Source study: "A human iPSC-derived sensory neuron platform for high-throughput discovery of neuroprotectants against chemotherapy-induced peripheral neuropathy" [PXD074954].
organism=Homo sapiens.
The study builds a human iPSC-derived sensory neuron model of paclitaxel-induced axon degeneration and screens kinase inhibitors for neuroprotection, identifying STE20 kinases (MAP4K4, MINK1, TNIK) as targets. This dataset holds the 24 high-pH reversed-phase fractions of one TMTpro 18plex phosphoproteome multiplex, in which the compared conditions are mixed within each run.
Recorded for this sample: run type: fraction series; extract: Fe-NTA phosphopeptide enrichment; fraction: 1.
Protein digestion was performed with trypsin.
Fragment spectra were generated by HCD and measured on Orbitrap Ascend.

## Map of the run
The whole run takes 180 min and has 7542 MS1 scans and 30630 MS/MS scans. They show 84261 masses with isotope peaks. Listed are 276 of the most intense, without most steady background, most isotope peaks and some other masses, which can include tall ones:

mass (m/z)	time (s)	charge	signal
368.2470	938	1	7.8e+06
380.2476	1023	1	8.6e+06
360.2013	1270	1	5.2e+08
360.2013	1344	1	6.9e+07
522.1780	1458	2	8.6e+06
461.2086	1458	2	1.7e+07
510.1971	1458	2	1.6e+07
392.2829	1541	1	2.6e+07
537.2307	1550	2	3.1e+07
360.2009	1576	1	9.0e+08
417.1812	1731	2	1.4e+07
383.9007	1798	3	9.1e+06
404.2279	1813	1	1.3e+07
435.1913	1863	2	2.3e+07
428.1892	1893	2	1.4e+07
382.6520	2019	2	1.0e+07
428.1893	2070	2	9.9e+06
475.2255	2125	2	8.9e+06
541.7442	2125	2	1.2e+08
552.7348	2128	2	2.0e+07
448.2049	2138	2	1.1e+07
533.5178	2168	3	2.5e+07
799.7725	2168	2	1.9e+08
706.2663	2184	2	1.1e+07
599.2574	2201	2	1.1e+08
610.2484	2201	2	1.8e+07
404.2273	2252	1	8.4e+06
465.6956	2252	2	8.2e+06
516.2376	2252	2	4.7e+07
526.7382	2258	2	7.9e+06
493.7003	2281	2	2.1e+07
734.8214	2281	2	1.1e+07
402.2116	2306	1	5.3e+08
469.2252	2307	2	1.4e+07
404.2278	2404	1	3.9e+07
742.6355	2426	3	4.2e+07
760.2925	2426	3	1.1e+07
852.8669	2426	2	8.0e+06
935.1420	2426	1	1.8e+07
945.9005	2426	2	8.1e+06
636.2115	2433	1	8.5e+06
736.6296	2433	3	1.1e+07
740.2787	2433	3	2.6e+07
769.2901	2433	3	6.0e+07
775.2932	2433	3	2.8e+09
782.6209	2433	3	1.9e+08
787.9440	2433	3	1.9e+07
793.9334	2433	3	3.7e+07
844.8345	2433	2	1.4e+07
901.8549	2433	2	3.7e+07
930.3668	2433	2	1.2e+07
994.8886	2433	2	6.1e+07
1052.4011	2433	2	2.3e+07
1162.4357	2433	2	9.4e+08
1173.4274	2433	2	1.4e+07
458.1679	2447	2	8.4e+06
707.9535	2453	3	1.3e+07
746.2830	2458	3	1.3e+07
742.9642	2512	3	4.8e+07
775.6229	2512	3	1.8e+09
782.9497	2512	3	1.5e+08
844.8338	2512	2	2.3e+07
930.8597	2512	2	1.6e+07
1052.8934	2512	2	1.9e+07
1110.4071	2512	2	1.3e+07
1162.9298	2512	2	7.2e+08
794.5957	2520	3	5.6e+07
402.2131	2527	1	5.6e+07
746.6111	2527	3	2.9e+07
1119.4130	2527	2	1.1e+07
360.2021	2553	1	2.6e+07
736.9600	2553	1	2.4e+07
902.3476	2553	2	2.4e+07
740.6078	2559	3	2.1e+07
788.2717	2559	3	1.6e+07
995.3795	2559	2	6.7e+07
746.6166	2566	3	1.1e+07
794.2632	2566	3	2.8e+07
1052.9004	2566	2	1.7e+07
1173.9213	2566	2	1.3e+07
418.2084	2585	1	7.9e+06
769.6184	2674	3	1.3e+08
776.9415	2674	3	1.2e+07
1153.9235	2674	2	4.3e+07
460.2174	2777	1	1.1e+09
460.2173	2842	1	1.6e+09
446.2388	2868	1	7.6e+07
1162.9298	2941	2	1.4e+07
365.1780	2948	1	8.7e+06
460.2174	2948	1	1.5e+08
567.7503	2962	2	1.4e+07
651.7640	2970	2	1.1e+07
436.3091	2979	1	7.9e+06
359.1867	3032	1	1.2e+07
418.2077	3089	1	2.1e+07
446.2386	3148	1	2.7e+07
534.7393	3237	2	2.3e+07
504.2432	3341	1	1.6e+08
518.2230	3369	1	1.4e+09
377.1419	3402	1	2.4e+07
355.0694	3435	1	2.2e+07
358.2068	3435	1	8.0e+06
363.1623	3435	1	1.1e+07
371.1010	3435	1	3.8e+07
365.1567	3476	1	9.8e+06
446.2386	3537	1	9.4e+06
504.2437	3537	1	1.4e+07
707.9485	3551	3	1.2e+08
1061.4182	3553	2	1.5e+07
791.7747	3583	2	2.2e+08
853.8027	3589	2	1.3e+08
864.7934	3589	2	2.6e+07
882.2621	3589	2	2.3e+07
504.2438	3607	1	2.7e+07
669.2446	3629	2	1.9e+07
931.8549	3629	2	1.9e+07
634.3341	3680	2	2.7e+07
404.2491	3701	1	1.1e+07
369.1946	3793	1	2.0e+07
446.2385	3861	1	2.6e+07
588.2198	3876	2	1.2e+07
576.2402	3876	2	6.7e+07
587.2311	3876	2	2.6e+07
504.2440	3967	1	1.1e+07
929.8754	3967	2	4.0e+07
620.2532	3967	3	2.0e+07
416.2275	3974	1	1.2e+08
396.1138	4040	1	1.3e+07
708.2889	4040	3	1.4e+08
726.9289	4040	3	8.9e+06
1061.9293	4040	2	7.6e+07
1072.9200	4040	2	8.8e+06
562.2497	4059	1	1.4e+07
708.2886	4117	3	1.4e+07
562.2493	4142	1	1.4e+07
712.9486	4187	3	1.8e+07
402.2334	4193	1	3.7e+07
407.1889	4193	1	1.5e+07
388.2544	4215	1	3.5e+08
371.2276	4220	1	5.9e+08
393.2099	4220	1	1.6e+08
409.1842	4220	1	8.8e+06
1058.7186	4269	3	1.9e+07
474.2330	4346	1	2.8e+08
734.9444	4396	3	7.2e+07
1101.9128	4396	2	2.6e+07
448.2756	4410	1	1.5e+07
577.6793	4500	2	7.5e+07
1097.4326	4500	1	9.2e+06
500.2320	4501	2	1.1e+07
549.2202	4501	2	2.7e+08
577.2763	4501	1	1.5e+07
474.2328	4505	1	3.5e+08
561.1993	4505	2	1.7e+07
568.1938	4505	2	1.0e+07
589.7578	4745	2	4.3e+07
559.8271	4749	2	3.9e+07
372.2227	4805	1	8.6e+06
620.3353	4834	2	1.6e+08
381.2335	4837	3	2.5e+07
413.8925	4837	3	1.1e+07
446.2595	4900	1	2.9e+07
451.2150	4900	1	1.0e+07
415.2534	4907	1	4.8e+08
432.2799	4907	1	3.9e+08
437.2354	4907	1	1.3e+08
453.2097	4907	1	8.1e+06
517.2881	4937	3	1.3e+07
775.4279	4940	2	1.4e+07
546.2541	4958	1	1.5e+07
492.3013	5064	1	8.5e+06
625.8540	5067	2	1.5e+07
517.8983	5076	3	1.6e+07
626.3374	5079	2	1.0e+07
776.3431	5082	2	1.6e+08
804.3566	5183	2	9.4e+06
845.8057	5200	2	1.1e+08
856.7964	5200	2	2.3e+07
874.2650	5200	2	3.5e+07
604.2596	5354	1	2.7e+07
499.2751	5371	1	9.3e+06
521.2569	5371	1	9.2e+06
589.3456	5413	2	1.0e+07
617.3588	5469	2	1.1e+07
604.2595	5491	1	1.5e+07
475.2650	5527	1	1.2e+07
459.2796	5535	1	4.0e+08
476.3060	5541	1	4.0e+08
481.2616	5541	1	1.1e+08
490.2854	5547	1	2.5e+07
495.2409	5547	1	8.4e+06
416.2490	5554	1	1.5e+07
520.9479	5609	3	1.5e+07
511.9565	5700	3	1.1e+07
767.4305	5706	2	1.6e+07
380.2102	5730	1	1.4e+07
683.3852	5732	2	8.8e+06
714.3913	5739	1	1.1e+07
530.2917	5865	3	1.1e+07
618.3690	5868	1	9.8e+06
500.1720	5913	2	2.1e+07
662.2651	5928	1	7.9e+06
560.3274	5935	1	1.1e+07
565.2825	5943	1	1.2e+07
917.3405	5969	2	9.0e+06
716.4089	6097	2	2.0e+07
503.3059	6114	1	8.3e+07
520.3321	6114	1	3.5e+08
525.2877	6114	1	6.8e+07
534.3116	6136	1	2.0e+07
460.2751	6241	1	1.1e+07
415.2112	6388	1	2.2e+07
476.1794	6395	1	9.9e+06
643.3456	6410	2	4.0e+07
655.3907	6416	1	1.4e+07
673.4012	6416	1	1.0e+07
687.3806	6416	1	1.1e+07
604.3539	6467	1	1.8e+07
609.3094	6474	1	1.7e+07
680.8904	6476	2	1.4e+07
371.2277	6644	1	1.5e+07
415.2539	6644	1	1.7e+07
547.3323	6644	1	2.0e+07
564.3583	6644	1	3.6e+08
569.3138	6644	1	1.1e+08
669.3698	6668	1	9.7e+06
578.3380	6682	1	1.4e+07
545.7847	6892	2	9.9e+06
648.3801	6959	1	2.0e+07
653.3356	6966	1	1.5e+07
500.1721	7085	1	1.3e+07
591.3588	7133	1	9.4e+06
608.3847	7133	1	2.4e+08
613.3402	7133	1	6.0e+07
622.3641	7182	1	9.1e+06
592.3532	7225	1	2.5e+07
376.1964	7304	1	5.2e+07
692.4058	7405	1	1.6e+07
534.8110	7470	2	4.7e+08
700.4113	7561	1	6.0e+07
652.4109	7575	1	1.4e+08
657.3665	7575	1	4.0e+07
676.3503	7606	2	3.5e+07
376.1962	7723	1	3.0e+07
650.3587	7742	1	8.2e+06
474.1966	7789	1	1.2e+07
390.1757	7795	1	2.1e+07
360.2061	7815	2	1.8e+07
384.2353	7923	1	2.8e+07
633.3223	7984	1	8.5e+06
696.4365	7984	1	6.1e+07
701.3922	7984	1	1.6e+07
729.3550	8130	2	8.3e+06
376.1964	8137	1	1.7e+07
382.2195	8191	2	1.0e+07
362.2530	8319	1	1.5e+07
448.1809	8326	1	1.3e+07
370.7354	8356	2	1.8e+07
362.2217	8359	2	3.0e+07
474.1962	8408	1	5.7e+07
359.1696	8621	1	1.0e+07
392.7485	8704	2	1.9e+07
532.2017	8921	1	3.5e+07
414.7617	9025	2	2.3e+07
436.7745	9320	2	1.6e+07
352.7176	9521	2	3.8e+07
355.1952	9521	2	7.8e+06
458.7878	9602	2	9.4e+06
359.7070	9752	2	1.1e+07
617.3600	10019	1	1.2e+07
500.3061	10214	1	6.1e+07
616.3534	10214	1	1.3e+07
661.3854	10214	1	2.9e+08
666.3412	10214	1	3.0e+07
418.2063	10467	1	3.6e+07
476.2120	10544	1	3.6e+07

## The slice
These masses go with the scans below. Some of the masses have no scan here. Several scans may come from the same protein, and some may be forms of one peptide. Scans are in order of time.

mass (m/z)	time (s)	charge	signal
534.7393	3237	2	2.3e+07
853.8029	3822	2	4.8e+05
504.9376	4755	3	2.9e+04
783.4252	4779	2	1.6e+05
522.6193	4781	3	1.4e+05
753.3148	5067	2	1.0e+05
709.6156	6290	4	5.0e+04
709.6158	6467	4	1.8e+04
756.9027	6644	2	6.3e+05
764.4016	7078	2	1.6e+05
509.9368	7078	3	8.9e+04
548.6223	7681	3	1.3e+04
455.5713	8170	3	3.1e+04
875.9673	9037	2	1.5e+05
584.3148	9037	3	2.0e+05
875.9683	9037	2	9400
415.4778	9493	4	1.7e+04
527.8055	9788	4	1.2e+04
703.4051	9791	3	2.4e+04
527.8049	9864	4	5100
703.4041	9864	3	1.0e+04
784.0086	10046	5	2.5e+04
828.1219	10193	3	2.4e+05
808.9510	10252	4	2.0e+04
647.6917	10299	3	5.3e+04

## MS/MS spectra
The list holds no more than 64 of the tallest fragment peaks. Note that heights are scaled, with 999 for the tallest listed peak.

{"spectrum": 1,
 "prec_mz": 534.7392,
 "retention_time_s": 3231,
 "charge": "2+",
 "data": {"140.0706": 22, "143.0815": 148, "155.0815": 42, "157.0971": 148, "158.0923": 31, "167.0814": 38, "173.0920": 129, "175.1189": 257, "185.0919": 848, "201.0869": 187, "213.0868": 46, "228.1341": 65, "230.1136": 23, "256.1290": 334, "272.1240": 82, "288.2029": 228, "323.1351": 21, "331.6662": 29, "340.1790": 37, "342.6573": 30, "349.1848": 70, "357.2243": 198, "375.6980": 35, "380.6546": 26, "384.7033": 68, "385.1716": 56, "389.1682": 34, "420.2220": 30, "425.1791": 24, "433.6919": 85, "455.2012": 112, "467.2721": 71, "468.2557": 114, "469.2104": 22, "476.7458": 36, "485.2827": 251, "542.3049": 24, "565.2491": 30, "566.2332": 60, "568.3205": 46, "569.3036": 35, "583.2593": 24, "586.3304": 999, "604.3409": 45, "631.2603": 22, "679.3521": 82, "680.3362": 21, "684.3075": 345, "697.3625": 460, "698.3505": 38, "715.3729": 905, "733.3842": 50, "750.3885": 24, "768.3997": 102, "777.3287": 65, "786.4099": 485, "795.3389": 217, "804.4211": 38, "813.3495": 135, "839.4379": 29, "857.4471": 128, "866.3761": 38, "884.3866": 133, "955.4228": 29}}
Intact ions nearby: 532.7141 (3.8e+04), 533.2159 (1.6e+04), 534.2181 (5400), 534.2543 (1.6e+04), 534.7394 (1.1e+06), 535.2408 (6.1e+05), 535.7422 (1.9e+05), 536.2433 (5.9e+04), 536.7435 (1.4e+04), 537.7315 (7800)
Annotated peaks: y_5-H3PO4 = 586.3304, y_6-H3PO4 = 715.3729, b_2 = 185.0919, y_7-H3PO4 = 786.4099, y_5 = 684.3075, b_3 = 256.1290, y_1 = 175.1189, y_4-H3PO4 = 485.2827, y_2 = 288.2029, y_6-H2O = 795.3389, y_3-H3PO4 = 357.2243, internal AE = 201.0869, a_2 = 157.0971, internal AA = 143.0815, y_6 = 813.3495, y_7 = 884.3866, internal AE-CO = 173.0920, y_8-H3PO4 = 857.4471, y_3 = 455.2012, y_7-H2O²⁺ = 433.6919, internal AAE = 272.1240, a_3 = 228.1341, y_4-NH3 = 566.2332, b_4 = 385.1716, y_7-H2O = 866.3761, b_2-H2O = 167.0814, y_1-NH3 = 158.0923, y_4-H2O = 565.2491, y_5²⁺ = 342.6573, y_8 = 955.4228, y_4 = 583.2593, internal TQ = 230.1136, y_8-H2O²⁺ = 469.2104
Peptide matches: {"[Acetyl]-AAAETQS[Phospho]LR": "99%"}
From: Serine/threonine-protein kinase PRP4 homolog (PRP4K, Q13523)

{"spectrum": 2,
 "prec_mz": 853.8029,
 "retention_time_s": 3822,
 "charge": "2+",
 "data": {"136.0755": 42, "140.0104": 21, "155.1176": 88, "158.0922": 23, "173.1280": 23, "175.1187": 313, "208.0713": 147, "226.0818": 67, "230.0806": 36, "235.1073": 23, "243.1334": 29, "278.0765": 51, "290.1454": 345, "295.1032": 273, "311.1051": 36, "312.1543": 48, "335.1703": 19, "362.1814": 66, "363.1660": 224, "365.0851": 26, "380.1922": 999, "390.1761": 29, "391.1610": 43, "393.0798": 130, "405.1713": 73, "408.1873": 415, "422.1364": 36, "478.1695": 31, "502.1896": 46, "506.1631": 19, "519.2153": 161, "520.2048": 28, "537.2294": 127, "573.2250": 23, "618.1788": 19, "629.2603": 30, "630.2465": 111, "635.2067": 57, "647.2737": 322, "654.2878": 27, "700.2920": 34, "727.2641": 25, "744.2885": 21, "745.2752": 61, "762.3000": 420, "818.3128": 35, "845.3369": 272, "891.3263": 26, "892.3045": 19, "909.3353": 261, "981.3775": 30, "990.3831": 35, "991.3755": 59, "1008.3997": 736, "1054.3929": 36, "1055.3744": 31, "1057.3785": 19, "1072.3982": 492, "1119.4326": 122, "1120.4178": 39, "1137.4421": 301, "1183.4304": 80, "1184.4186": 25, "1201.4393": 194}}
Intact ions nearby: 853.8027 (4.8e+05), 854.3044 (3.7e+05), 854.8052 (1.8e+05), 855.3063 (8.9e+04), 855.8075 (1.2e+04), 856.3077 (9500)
Annotated peaks: none
Peptide matches: unidentified

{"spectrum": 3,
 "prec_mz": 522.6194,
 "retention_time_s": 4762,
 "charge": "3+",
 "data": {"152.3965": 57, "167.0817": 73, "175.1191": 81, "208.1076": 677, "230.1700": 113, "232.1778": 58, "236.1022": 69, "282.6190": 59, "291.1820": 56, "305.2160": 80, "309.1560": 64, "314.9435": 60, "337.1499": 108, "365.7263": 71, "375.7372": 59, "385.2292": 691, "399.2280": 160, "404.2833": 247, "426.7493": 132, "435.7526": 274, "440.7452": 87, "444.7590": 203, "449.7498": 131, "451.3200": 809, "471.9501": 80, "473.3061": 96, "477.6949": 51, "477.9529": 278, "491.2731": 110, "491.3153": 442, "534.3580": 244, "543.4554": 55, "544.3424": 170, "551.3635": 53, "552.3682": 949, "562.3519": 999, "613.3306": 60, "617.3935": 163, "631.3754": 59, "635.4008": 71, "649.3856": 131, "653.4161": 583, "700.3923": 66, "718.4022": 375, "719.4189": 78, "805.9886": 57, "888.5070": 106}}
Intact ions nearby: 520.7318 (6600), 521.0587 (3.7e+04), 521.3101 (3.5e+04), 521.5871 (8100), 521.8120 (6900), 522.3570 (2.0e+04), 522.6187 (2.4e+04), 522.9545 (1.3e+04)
Annotated peaks: b_3 = 562.3519, y_2 = 552.3682, y_1 = 451.3200, y_3 = 653.4161, b_2 = 491.3153, b_5-H3PO4 = 718.4022, b_1 = 404.2833, a_3 = 534.3580, b_3-H2O = 544.3424, b_4 = 649.3856, b_2-H2O = 473.3061, cleaved tag = 305.2160, y_3-H2O = 635.4008, b_4-H2O = 631.3754, y_4²⁺ = 375.7372
Peptide matches: {"[TMTpro]-VSASS[Phospho]PTTK[TMTpro]": "98%"}
From: PHD finger protein 20 (PHF20, Q9BVI0)

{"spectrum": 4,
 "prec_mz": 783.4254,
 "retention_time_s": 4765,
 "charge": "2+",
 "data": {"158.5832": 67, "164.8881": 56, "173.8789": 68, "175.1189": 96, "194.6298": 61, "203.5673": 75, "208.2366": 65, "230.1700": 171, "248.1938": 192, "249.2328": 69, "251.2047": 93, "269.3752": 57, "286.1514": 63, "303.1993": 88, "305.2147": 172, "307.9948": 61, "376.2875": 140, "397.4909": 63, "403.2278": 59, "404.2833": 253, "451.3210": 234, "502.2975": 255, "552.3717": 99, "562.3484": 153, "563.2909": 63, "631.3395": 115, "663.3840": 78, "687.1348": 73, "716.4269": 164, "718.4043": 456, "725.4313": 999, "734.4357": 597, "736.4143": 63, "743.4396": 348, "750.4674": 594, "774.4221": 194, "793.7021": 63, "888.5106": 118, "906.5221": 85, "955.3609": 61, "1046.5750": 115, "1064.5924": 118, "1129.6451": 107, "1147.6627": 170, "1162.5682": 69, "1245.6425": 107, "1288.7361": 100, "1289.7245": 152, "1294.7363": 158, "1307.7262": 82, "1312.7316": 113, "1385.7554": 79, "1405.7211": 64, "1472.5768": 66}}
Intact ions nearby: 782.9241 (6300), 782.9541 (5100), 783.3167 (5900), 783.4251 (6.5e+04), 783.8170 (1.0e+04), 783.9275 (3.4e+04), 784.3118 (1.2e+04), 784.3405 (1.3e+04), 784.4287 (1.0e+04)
The same neutral mass as scan 3, in a different charge state and at about the same time. The peaks in common include that scan's b_1, b_3, y_1 and y_2.
Annotated peaks: precursor-H3PO4²⁺ = 734.4357, y_4 = 750.4674, b_5-H3PO4 = 718.4043, b_1 = 404.2833, y_1 = 451.3210, precursor-H2O²⁺ = 774.4221, cleaved tag = 305.2147, b_3 = 562.3484, a_1 = 376.2875, y_8-H3PO4 = 1064.5924, y_2 = 552.3717, y_6-H3PO4 = 906.5221, y_8 = 1162.5682
Peptide matches: {"[TMTpro]-VSASS[Phospho]PTTK[TMTpro]": "85%", "[TMTpro]-VSAS[Phospho]SPTTK[TMTpro]": "10%"}
From: PHD finger protein 20 (PHF20, Q9BVI0)

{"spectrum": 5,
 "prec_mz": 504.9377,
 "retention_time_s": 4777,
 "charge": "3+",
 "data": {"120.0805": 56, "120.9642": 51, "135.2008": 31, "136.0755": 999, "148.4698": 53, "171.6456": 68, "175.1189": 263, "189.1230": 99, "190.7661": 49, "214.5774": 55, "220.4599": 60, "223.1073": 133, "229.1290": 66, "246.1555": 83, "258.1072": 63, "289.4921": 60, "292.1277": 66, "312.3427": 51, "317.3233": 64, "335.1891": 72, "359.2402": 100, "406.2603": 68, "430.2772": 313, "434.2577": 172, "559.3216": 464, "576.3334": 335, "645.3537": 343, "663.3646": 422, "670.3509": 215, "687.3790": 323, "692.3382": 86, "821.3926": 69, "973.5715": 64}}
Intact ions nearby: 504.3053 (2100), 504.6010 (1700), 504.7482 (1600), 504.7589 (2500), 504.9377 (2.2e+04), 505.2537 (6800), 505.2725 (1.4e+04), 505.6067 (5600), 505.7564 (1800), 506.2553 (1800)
Annotated peaks: immonium Y = 136.0755, y_5 = 559.3216, b_4 = 663.3646, b_4-H2O = 645.3537, b_3 = 576.3334, y_6 = 687.3790, y_4 = 430.2772, y_1 = 175.1189, y_6-NH3 = 670.3509, b_1 = 434.2577, y_3 = 359.2402, y_2 = 246.1555, y_6-H2O²⁺ = 335.1891, a_1 = 406.2603, internal YQ = 292.1277, y_2-NH3 = 229.1290, internal QE = 258.1072
Peptide matches: {"[TMTpro]-EAASYQEALAR": "99%"}
From: Glial fibrillary acidic protein (GFAP, P14136)

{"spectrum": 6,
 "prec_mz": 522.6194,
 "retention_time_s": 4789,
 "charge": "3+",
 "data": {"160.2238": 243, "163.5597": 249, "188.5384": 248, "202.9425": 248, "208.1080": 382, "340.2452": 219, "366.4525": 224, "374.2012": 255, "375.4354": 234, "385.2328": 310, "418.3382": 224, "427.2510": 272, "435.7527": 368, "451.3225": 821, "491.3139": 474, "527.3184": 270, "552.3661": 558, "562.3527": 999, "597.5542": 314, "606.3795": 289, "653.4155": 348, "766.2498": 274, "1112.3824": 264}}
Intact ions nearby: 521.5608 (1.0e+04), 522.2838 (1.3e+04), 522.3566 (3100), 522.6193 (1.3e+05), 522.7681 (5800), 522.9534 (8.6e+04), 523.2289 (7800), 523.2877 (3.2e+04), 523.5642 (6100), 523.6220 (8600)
The same precursor as scan 3 and at about the same time. The peaks in common include that scan's b_2, b_3, y_1, y_2 and y_3.
Annotated peaks: b_3 = 562.3527, y_1 = 451.3225, y_2 = 552.3661, b_2 = 491.3139, y_3 = 653.4155
Peptide matches: {"[TMTpro]-VSASS[Phospho]PTTK[TMTpro]": "85%", "[TMTpro]-VSAS[Phospho]SPTTK[TMTpro]": "10%"}
From: PHD finger protein 20 (PHF20, Q9BVI0)

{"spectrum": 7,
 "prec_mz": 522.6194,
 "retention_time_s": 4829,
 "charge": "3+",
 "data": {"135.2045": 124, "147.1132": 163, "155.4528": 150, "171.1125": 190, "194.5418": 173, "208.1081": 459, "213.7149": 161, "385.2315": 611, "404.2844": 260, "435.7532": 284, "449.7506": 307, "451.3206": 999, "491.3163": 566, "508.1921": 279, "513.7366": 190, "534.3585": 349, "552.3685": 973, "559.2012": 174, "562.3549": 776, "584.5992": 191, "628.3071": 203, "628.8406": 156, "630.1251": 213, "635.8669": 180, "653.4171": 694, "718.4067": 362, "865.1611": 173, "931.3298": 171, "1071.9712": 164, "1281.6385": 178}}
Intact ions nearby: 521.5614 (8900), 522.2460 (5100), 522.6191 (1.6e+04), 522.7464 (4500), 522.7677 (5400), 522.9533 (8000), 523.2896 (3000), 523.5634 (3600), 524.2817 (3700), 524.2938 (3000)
Same precursor as scan 3. The peaks in common include that scan's b_1, b_2, b_3, y_1, y_2 and y_3.
Annotated peaks: y_1 = 451.3206, y_2 = 552.3685, b_3 = 562.3549, y_3 = 653.4171, b_2 = 491.3163, b_5-H3PO4 = 718.4067, a_3 = 534.3585, b_1 = 404.2844
Peptide matches: {"[TMTpro]-VSASS[Phospho]PTTK[TMTpro]": "85%", "[TMTpro]-VSAS[Phospho]SPTTK[TMTpro]": "10%"}
From: PHD finger protein 20 (PHF20, Q9BVI0)

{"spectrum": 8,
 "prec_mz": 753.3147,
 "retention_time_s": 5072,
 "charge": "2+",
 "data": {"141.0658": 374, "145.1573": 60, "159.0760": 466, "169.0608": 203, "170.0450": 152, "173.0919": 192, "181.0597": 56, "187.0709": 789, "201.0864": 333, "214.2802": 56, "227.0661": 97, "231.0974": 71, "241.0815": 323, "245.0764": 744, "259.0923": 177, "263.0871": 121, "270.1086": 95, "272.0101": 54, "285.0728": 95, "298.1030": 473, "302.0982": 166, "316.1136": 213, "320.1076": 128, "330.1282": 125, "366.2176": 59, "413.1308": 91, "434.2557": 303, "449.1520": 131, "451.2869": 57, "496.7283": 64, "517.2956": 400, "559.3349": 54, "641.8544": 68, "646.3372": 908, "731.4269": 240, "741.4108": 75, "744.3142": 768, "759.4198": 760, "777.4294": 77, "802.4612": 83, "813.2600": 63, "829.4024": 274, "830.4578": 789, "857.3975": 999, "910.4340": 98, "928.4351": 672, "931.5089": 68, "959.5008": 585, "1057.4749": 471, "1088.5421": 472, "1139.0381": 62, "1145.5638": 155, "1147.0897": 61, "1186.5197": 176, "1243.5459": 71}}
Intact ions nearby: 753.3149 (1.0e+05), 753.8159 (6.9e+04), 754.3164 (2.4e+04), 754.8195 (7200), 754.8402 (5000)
Annotated peaks: b_4 = 857.3975, b_3-H3PO4 = 646.3372, b_5-H3PO4 = 830.4578, internal EG = 187.0709, b_3 = 744.3142, b_4-H3PO4 = 759.4198, y_2-H2O = 245.0764, b_5 = 928.4351, b_6-H3PO4 = 959.5008, internal EEG-H2O = 298.1030, b_7-H3PO4 = 1088.5421, b_6 = 1057.4749, internal EG-CO = 159.0760, b_2-H3PO4 = 517.2956, internal AE = 201.0864, internal EE-H2O = 241.0815, b_1 = 434.2557, a_4 = 829.4024, internal EEG = 316.1136, internal EG-H2O = 169.0608, internal AE-CO = 173.0919, internal EE = 259.0923, b_7 = 1186.5197, y_3-H2O = 302.0982, b_8-H3PO4 = 1145.5638, y_4 = 449.1520, y_3 = 320.1076, internal AEE = 330.1282, y_2 = 263.0871, internal EE-CO = 231.0974, b_8 = 1243.5459
Peptide matches: {"[TMTpro]-ET[Phospho]ELAEEGED": "99%"}
From: Band 4.1-like protein 2 (EPB41L2, O43491)

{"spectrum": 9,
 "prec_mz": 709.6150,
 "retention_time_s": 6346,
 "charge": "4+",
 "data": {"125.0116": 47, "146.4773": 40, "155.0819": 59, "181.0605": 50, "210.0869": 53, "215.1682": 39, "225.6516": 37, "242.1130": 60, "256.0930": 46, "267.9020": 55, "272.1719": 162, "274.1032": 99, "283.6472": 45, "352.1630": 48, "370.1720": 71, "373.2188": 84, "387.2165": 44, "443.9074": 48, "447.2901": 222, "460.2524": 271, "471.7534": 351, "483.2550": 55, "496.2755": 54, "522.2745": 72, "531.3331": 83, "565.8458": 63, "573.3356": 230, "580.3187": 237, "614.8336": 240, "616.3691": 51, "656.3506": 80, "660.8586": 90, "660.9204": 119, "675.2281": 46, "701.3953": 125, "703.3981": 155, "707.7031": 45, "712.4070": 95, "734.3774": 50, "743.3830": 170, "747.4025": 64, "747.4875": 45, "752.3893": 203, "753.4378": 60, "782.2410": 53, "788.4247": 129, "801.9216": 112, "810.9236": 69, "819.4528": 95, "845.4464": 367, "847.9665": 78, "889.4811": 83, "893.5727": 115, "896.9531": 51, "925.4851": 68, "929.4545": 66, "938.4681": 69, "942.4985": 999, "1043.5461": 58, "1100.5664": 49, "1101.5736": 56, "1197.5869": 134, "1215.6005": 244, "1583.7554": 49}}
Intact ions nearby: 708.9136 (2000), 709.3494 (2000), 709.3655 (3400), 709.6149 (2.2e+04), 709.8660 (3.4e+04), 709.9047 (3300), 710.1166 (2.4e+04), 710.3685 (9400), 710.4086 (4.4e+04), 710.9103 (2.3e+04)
Annotated peaks: y_9 = 942.4985, y_8 = 845.4464, y_9²⁺ = 471.7534, y_4 = 460.2524, y_12 = 1215.6005, b_6-H2O²⁺ = 614.8336, b_5²⁺ = 580.3187, y_5 = 573.3356, b_3-H3PO4²⁺ = 447.2901, b_9-H2O²⁺ = 752.3893, y_2 = 272.1719, y_12-H2O = 1197.5869, y_7 = 788.4247, y_6 = 701.3953, b_3-H3PO4 = 893.5727, b_10-H2O²⁺ = 801.9216, internal N[Deamidated]GT = 274.1032, b_9-H3PO4²⁺ = 712.4070, b_11-H3PO4²⁺ = 819.4528, y_3 = 373.2188, b_5-H3PO4²⁺ = 531.3331, b_12-H3PO4²⁺ = 847.9665, y_10²⁺ = 522.2745, internal PGSQ = 370.1720, b_13-H2O²⁺ = 938.4681, b_10²⁺ = 810.9236, internal PGS = 242.1130, internal PG = 155.0819, y_10 = 1043.5461, y_11 13C = 1101.5736, internal PGSQL = 483.2550, b_3²⁺ = 496.2755, b_12²⁺ = 896.9531, y_11 = 1100.5664, internal N[Deamidated]GT-H2O = 256.0930
Peptide matches: {"[TMTpro]-S[Phospho]K[TMTpro]SPASTSSVN[Deamidated]GTPGSQLSTPR": "90%"}
From: Serine/threonine-protein kinase DCLK1 (DCLK1, O15075)

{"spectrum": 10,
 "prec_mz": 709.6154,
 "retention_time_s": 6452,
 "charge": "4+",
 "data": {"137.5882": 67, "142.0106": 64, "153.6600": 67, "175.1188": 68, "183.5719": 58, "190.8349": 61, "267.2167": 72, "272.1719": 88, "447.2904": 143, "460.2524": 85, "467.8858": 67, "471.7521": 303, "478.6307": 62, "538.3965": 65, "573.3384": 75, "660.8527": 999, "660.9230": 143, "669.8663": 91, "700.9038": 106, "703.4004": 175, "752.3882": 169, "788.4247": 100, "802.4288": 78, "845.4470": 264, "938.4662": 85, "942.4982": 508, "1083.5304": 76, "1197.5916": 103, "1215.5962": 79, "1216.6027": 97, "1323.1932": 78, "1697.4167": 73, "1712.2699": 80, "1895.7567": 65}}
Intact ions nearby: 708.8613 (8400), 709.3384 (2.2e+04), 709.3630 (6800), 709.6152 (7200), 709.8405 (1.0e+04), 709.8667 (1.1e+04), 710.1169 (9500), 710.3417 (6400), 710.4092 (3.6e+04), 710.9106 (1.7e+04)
The same precursor as scan 9, but 2 min later. Recurring here: that scan's y_2, y_4, y_5, y_7, y_8, y_9, y_9²⁺ and y_12.
Annotated peaks: y_9 = 942.4982, y_9²⁺ = 471.7521, y_8 = 845.4470, b_9-H2O²⁺ = 752.3882, b_3-H3PO4²⁺ = 447.2904, y_12-H2O = 1197.5916, y_7 = 788.4247, y_12 13C = 1216.6027, y_2 = 272.1719, b_13-H2O²⁺ = 938.4662, y_4 = 460.2524, y_12 = 1215.5962, y_5 = 573.3384, y_1 = 175.1188
Peptide matches: {"[TMTpro]-S[Phospho]K[TMTpro]SPASTSSVN[Deamidated]GTPGSQLSTPR": "85%"}
From: Serine/threonine-protein kinase DCLK1 (DCLK1, O15075)

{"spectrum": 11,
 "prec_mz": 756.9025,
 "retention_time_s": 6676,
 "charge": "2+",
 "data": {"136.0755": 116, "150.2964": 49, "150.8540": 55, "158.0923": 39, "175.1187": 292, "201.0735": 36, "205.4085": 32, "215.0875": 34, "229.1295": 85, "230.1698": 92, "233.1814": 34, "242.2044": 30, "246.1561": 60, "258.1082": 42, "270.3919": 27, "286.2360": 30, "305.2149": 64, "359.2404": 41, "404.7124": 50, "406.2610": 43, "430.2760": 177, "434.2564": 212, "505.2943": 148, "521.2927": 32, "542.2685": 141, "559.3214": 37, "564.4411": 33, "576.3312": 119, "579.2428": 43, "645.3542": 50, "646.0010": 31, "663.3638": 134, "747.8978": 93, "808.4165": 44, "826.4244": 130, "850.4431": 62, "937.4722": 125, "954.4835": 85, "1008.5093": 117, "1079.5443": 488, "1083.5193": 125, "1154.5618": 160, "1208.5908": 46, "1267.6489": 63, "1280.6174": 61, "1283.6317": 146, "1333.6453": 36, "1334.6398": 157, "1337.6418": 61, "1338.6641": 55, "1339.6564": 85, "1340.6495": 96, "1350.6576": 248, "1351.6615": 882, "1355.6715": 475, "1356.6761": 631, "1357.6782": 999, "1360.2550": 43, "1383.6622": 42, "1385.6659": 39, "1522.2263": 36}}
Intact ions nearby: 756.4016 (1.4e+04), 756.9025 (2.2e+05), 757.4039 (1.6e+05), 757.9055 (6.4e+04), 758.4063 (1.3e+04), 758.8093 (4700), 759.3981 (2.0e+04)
The same neutral mass as scan 5, at another charge, but 32 min later. Recurring here: that scan's b_1, b_3, b_4, y_1, y_2, y_3, y_4 and y_5.
Annotated peaks: y_10 = 1079.5443, y_1 = 175.1187, b_1 = 434.2564, y_4 = 430.2760, b_8 = 1154.5618, b_2 = 505.2943, b_4 = 663.3638, b_5 = 826.4244, b_7 = 1083.5193, y_8 = 937.4722, b_3 = 576.3312, y_9 = 1008.5093, immonium Y = 136.0755, precursor-H2O²⁺ = 747.8978, y_2-NH3 = 229.1295, b_6 = 954.4835, cleaved tag = 305.2149, b_9 = 1267.6489, y_7 = 850.4431, y_2 = 246.1561, b_4-H2O = 645.3542, b_5-H2O = 808.4165, a_1 = 406.2610, y_3 = 359.2404, y_1-NH3 = 158.0923, y_5 = 559.3214
Peptide matches: {"[TMTpro]-EAASYQEALAR": "99%"}
From: Glial fibrillary acidic protein (GFAP, P14136)

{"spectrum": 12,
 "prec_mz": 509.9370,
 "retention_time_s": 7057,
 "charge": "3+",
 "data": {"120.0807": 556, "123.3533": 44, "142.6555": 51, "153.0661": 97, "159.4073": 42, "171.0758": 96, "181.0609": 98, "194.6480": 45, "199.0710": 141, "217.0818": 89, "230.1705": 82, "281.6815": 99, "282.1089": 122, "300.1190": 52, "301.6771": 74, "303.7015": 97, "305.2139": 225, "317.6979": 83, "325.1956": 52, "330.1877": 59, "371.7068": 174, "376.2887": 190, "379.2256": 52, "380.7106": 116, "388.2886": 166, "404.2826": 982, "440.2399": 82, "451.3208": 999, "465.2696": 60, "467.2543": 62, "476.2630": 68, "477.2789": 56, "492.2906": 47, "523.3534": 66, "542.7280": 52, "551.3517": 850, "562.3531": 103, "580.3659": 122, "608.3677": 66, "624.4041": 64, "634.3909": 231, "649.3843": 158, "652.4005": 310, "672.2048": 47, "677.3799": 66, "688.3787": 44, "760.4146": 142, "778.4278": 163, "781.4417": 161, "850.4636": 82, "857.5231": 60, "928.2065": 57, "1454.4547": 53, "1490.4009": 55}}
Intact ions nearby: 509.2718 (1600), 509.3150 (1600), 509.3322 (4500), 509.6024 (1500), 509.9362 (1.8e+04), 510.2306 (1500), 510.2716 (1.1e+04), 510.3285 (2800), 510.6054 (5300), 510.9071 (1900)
Annotated peaks: y_1 = 451.3208, b_1 = 404.2826, b_2 = 551.3517, immonium F = 120.0807, b_3 = 652.4005, b_3-H2O = 634.3909, cleaved tag = 305.2139, a_1 = 376.2887, y_4-H3PO4 = 778.4278, b_4 = 781.4417, y_3-H3PO4 = 649.3843, y_2 = 580.3659, y_2-H2O = 562.3531, y_2-H2O²⁺ = 281.6815, y_5-H3PO4²⁺ = 440.2399, b_5-H3PO4 = 850.4636, a_2 = 523.3534, a_3 = 624.4041, precursor-H3PO4³⁺ = 477.2789, y_3-H3PO4²⁺ = 325.1956
Peptide matches: {"[TMTpro]-VFTES[Phospho]EK[TMTpro]": "99%"}
From: Semaphorin-4B (SEMA4B, Q9NPR2)

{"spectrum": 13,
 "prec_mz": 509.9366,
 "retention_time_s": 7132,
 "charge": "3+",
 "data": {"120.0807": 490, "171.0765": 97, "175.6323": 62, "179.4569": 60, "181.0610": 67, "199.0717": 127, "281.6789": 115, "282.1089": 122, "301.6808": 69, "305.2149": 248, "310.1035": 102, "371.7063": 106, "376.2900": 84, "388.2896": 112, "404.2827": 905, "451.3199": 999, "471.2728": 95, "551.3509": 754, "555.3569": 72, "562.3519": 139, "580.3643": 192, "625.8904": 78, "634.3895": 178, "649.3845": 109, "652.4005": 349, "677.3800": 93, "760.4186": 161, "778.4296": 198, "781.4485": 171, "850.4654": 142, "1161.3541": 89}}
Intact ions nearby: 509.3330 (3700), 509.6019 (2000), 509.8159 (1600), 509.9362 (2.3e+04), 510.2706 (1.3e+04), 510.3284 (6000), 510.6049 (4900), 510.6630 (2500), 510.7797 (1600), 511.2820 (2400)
The same precursor as scan 12. Shared peaks include that scan's b_1, b_2, b_3, b_4, y_1 and y_2.
Annotated peaks: y_1 = 451.3199, b_1 = 404.2827, b_2 = 551.3509, immonium F = 120.0807, b_3 = 652.4005, cleaved tag = 305.2149, y_4-H3PO4 = 778.4296, y_2 = 580.3643, b_3-H2O = 634.3895, b_4 = 781.4485, b_5-H3PO4 = 850.4654, y_2-H2O = 562.3519, y_2-H2O²⁺ = 281.6789, y_3-H3PO4 = 649.3845, a_1 = 376.2900
Peptide matches: {"[TMTpro]-VFTES[Phospho]EK[TMTpro]": "99%"}
From: Semaphorin-4B (SEMA4B, Q9NPR2)

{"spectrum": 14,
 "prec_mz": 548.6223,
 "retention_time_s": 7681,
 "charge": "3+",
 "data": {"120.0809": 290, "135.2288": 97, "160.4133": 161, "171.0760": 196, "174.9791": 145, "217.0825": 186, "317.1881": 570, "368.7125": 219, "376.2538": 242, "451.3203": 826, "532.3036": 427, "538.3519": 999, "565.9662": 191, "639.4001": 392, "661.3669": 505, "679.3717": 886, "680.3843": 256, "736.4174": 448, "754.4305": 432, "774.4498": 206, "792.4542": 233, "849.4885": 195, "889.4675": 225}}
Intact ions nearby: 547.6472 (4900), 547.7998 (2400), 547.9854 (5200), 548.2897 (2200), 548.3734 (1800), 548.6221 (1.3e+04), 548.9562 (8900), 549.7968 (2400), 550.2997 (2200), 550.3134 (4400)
Annotated peaks: y_2 = 538.3519, b_4-H3PO4 = 679.3717, y_1 = 451.3203, y_4-H2O = 736.4174, y_4 = 754.4305, b_3-H3PO4 = 532.3036, y_3 = 639.4001, immonium F = 120.0809, b_1 = 376.2538, b_5-H3PO4 = 792.4542, y_4-H2O²⁺ = 368.7125, internal DT = 217.0825
Peptide matches: {"[TMTpro]-ASS[Phospho]FLDTSK[TMTpro]": "60%", "[TMTpro]-AS[Phospho]SFLDTSK[TMTpro]": "40%"}
From: DmX-like protein 1 (DMXL1, Q9Y485)

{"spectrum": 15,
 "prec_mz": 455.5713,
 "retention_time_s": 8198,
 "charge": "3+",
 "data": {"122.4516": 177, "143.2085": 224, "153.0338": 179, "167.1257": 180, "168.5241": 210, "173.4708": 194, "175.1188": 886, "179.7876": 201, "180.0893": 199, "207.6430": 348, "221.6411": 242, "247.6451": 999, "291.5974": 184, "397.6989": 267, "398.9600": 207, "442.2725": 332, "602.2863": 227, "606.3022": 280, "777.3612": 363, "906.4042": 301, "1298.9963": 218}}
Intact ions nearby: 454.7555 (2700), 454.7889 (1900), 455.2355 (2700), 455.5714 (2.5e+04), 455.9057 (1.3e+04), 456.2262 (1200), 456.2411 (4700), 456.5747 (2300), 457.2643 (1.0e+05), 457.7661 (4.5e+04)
Annotated peaks: y_3²⁺ = 247.6451, y_1 = 175.1188, y_6-NH3 = 777.3612, b_1 = 442.2725, y_7-NH3 = 906.4042, y_6²⁺ = 397.6989, b_1²⁺ = 221.6411
Peptide matches: {"[TMTpro]-HEANDYRR": "65%"}
From: Glial fibrillary acidic protein (GFAP, P14136), if the peptide is right

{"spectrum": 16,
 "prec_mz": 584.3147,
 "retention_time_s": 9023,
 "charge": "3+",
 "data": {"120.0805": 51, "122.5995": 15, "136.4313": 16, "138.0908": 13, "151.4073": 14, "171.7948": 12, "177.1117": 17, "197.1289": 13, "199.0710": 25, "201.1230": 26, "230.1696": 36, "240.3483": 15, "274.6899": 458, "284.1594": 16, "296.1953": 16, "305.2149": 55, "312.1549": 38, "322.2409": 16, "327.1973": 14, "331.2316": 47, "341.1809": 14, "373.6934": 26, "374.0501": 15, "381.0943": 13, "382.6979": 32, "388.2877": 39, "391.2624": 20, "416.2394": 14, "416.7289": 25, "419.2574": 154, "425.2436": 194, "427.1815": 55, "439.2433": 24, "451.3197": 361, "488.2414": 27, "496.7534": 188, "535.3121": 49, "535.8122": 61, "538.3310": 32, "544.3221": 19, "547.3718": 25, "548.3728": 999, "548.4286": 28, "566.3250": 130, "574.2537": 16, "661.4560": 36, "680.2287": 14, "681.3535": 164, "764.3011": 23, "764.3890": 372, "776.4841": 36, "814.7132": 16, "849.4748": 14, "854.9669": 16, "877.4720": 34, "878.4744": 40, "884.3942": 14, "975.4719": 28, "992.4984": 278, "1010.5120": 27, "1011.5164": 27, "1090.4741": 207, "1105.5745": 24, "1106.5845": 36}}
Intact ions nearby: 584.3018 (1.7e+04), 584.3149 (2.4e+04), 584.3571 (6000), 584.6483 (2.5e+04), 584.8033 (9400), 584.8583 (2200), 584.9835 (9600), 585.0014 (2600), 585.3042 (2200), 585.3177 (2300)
Annotated peaks: y_2 = 548.3728, y_2²⁺ = 274.6899, b_4-H3PO4 = 764.3890, y_1 = 451.3197, b_6-H3PO4 = 992.4984, b_6 = 1090.4741, b_3 = 681.3535, b_1 = 419.2574, b_2 = 566.3250, cleaved tag = 305.2149, immonium F = 120.0805, y_3²⁺ = 331.2316, y_3 = 661.4560, y_4 = 776.4841, b_5-H3PO4 = 877.4720, a_2 = 538.3310, b_7-H3PO4 = 1105.5745, a_1 = 391.2624, y_7-H3PO4²⁺ = 544.3221
Peptide matches: {"[TMTpro]-NFDT[Phospho]LDLPK[TMTpro]": "99%"}
From: Splicing regulator ARVCF (ARVCF, O00192)

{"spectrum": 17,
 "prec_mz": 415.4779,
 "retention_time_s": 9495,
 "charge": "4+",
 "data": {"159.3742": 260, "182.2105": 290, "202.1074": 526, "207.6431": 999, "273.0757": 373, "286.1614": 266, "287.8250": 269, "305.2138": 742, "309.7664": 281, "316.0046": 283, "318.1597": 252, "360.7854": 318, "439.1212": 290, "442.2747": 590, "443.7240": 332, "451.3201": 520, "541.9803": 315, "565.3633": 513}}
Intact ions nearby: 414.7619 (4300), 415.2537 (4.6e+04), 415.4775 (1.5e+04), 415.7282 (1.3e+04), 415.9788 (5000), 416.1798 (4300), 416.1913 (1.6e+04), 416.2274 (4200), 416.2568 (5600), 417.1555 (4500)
Annotated peaks: cleaved tag = 305.2138, b_1 = 442.2747, y_1 = 451.3201, y_2 = 565.3633, b_4²⁺ = 443.7240, b_2²⁺ = 286.1614
Peptide matches: {"[TMTpro]-HEWEAHNK[TMTpro]": "95%"}
From: Spectrin beta chain, non-erythrocytic 1 (SPTBN1, Q01082)

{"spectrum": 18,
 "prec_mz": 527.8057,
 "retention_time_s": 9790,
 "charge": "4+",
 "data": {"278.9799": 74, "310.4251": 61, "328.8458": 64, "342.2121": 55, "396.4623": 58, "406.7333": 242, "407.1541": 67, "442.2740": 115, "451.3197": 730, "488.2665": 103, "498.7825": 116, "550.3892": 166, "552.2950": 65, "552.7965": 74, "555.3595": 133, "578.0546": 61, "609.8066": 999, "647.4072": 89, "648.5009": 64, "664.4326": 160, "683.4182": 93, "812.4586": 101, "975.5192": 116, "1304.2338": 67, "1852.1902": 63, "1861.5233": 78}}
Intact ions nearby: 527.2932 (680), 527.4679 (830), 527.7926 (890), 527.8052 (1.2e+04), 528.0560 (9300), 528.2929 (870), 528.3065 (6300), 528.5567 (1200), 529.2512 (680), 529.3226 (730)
Annotated peaks: b_7²⁺ = 609.8066, y_1 = 451.3197, b_4²⁺ = 406.7333, y_2 = 550.3892, y_3 = 664.4326, b_2 = 555.3595, b_5 = 975.5192, b_1 = 442.2740, b_5²⁺ = 488.2665, b_4 = 812.4586, b_3 = 683.4182, y_3-NH3 = 647.4072, b_6²⁺ 13C = 552.7965, internal YQD = 407.1541, b_6²⁺ = 552.2950, b_3²⁺ = 342.2121
Peptide matches: {"[TMTpro]-HLQEYQDLLNVK[TMTpro]": "99%"}
From: Glial fibrillary acidic protein (GFAP, P14136)

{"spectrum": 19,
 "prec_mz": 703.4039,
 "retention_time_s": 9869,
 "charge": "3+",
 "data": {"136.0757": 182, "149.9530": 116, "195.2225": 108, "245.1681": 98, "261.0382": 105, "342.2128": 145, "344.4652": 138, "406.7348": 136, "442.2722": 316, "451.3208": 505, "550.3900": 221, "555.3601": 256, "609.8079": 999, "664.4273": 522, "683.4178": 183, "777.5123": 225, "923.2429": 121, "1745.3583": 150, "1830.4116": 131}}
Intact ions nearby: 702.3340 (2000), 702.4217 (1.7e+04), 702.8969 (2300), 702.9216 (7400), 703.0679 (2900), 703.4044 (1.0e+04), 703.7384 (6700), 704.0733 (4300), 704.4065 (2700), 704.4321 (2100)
The same neutral mass as scan 18, at another charge. The peaks in common include that scan's b_2, b_3, b_3²⁺, b_4²⁺, b_7²⁺, y_1, y_2 and y_3.
Annotated peaks: b_7²⁺ = 609.8079, y_3 = 664.4273, y_1 = 451.3208, b_1 = 442.2722, b_2 = 555.3601, y_4 = 777.5123, y_2 = 550.3900, b_3 = 683.4178, immonium Y = 136.0757, b_3²⁺ = 342.2128, b_4²⁺ = 406.7348
Peptide matches: {"[TMTpro]-HLQEYQDLLNVK[TMTpro]": "99%"}
From: Glial fibrillary acidic protein (GFAP, P14136)

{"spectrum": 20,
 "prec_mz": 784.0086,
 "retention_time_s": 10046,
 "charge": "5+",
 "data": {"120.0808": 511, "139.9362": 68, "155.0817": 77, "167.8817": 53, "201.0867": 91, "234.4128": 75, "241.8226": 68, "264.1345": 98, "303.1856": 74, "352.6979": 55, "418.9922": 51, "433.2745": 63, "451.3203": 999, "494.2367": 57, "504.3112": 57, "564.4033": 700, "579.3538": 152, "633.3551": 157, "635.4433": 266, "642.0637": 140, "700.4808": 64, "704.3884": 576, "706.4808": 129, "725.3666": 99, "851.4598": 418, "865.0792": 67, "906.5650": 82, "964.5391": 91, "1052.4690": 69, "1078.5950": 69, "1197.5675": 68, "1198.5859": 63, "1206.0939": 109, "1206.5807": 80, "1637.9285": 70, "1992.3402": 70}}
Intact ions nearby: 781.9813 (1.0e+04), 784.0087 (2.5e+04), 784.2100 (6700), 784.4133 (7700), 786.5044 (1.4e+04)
Annotated peaks: y_1 = 451.3203, y_2 = 564.4033, b_4 = 704.3884, immonium F = 120.0808, b_5 = 851.4598, y_3 = 635.4433, b_3 = 633.3551, y_4 = 706.4808, internal AE = 201.0867, b_6 = 964.5391, y_6 = 906.5650, b_7 = 1078.5950, b_1 = 433.2745, b_2 = 504.3112
Peptide matches: {"[TMTpro]-QAEAFLNNQEYVLAHTEM[Oxidation]PTTLEGAEAAIK[TMTpro] picked at isotope +2": "85%"}
From: Spectrin beta chain, non-erythrocytic 1 (SPTBN1, Q01082)

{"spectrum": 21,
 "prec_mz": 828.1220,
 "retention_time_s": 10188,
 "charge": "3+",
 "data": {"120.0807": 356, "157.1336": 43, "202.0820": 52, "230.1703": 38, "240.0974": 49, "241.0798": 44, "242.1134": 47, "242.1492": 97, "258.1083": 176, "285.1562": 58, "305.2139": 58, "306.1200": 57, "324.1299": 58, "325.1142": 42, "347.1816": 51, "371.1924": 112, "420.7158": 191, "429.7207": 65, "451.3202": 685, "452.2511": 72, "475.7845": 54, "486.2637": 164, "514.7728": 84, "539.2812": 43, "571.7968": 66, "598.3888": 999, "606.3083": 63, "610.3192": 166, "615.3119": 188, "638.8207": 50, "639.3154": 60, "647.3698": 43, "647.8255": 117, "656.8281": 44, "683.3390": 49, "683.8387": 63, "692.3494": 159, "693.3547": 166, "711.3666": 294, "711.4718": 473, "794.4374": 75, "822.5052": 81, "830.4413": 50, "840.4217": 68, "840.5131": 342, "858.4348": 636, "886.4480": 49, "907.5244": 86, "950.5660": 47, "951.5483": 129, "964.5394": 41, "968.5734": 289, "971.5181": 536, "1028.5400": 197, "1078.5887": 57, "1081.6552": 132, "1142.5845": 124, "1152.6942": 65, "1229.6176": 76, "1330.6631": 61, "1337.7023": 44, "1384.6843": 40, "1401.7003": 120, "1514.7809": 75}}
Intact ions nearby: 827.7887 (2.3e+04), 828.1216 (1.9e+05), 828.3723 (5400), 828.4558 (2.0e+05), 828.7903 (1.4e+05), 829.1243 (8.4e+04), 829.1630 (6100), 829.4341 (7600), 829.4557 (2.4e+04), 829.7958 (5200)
Annotated peaks: y_2 = 598.3888, y_1 = 451.3202, b_5 = 858.4348, b_6 = 971.5181, y_3 = 711.4718, immonium F = 120.0807, y_4 = 840.5131, b_4 = 711.3666, y_5 = 968.5734, b_7 = 1028.5400, internal QE = 258.1083, b_4-H2O = 693.3547, b_3 = 610.3192, y_6 = 1081.6552, y_5-NH3 = 951.5483, b_8 = 1142.5845, b_11 = 1401.7003, internal IQE = 371.1924, internal IQ = 242.1492, b_6-CH4SO = 907.5244, y_4-H2O = 822.5052, b_9 = 1229.6176, b_12 = 1514.7809, b_5-CH4SO = 794.4374, b_1 = 452.2511, b_5-H2O = 840.4217, y_7 = 1152.6942, b_10 = 1330.6631, cleaved tag = 305.2139, internal IGN = 285.1562, b_8-CH4SO = 1078.5887, y_5-H2O²⁺ = 475.7845, internal NS = 202.0820, a_5 = 830.4413, internal QE-H2O = 240.0974, y_5-H2O = 950.5660, b_11-CH4SO = 1337.7023, b_2 = 539.2812, b_4-CH4SO = 647.3698, b_7-CH4SO = 964.5394, b_11-NH3 = 1384.6843
Peptide matches: {"[TMTpro]-M[Oxidation]SATFIGNSTAIQELFK[TMTpro]": "95%"}
From: Tubulin beta-4B chain (TUBB4B, P68371) (or a close relative)

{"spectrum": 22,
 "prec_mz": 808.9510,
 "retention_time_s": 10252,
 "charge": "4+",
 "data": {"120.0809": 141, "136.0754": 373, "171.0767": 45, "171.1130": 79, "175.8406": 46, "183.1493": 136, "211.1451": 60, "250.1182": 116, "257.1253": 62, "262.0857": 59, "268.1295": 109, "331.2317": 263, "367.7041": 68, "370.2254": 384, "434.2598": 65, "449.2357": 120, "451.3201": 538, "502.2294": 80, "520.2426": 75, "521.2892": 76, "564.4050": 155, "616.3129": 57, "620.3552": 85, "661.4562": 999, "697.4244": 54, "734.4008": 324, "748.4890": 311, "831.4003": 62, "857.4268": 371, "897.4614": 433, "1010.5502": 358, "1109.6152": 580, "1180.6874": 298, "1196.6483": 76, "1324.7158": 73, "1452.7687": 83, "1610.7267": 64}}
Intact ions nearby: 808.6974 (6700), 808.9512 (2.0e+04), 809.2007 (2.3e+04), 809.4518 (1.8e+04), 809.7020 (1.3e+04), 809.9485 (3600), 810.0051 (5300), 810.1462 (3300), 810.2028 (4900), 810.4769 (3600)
Annotated peaks: y_3 = 661.4562, b_7 = 1109.6152, y_1 = 451.3201, b_5 = 897.4614, immonium Y = 136.0754, b_6 = 1010.5502, b_4 = 734.4008, y_4 = 748.4890, y_8 = 1180.6874, y_3²⁺ = 331.2317, y_2 = 564.4050, immonium F = 120.0809, internal IP-CO = 183.1493, b_3 = 620.3552, b_10 = 1452.7687, b_8 = 1196.6483, b_2 = 521.2892, internal PTSFS = 520.2426, b_9 = 1324.7158, b_1 = 434.2598, internal QQ = 257.1253, internal IP = 211.1451, internal NM[Oxidation] = 262.0857
Peptide matches: {"[TMTpro]-ESVNYLVSQQNM[Oxidation]LLIPTSFSPLK[TMTpro]": "99%"}
From: Protein NipSnap homolog 3A (NIPSNAP3A, Q9UFN0)

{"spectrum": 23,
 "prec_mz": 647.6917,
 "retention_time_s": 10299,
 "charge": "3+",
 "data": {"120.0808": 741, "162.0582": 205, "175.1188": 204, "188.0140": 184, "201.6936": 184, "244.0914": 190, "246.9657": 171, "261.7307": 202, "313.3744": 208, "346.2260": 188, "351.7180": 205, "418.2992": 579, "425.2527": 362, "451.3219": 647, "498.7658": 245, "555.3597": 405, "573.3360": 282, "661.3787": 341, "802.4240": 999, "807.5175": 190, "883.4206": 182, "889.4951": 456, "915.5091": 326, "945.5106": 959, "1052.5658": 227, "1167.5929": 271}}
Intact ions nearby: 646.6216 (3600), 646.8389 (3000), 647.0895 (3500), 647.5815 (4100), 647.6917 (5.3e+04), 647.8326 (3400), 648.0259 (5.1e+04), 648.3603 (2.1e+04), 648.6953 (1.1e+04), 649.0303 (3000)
Annotated peaks: y_6 = 802.4240, immonium F = 120.0808, b_1 = 418.2992, b_5 = 889.4951, b_3 = 661.3787, y_7 = 915.5091, y_9 = 1167.5929, y_8 = 1052.5658, y_1 = 175.1188, internal EN = 244.0914
Peptide matches: {"[TMTpro]-IENIDHLGFFIYR": "95%"}
From: Integral membrane protein 2B (ITM2B, Q9Y287)

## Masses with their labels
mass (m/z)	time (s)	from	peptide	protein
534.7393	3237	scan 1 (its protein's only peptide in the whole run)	[Acetyl]-AAAETQS[Phospho]LR	PRP4K (rests on one peptide)
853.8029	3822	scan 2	no label	-
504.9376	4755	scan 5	[TMTpro]-EAASYQEALAR	GFAP
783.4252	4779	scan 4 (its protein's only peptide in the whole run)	[TMTpro]-VSASS[Phospho]PTTK[TMTpro] (site uncertain)	PHF20 (rests on one peptide)
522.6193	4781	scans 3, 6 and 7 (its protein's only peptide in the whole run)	[TMTpro]-VSASS[Phospho]PTTK[TMTpro]	PHF20 (rests on one peptide)
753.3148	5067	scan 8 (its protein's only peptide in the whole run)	[TMTpro]-ET[Phospho]ELAEEGED	EPB41L2 (rests on one peptide)
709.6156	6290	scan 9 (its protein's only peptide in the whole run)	[TMTpro]-S[Phospho]K[TMTpro]SPASTSSVN[Deamidated]GTPGSQLSTPR	DCLK1 (rests on one peptide)
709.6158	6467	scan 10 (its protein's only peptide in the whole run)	[TMTpro]-S[Phospho]K[TMTpro]SPASTSSVN[Deamidated]GTPGSQLSTPR	DCLK1 (rests on one peptide)
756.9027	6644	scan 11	[TMTpro]-EAASYQEALAR	GFAP
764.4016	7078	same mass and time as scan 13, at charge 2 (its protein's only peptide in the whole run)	[TMTpro]-VFTES[Phospho]EK[TMTpro]	SEMA4B (rests on one peptide)
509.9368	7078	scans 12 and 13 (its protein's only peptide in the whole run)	[TMTpro]-VFTES[Phospho]EK[TMTpro]	SEMA4B (rests on one peptide)
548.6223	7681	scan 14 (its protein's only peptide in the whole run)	[TMTpro]-ASS[Phospho]FLDTSK[TMTpro] (site uncertain)	DMXL1 (rests on one peptide)
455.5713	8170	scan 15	[TMTpro]-HEANDYRR (uncertain)	GFAP, if the peptide is right
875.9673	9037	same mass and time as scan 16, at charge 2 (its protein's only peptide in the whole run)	[TMTpro]-NFDT[Phospho]LDLPK[TMTpro]	ARVCF (rests on one peptide)
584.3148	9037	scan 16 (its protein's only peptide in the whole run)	[TMTpro]-NFDT[Phospho]LDLPK[TMTpro]	ARVCF (rests on one peptide)
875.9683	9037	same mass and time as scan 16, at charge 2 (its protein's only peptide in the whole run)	[TMTpro]-NFDT[Phospho]LDLPK[TMTpro]	ARVCF (rests on one peptide)
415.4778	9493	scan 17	[TMTpro]-HEWEAHNK[TMTpro]	SPTBN1
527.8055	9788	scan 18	[TMTpro]-HLQEYQDLLNVK[TMTpro]	GFAP
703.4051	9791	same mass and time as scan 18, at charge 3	[TMTpro]-HLQEYQDLLNVK[TMTpro]	GFAP
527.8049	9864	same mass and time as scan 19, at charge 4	[TMTpro]-HLQEYQDLLNVK[TMTpro]	GFAP
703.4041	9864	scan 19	[TMTpro]-HLQEYQDLLNVK[TMTpro]	GFAP
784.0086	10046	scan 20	[TMTpro]-QAEAFLNNQEYVLAHTEM[Oxidation]PTTLEGAEAAIK[TMTpro] picked at isotope +2	SPTBN1
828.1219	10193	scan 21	[TMTpro]-M[Oxidation]SATFIGNSTAIQELFK[TMTpro]	TUBB4B (or a close relative)
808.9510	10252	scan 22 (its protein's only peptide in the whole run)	[TMTpro]-ESVNYLVSQQNM[Oxidation]LLIPTSFSPLK[TMTpro]	NIPSNAP3A (rests on one peptide)
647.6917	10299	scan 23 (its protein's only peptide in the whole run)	[TMTpro]-IENIDHLGFFIYR	ITM2B (rests on one peptide)

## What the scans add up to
- Scans 5, 11, 18 and 19: 2 peptides of Glial fibrillary acidic protein (GFAP, P14136). These scans cover residues 320-330 and 345-356 of its 432 residues. Scan 15 may belong here too.
- Scans 17 and 20: 2 peptides of Spectrin beta chain, non-erythrocytic 1 (SPTBN1, Q01082). These scans cover residues 1180-1209 and 2208-2215 of its 2364 residues.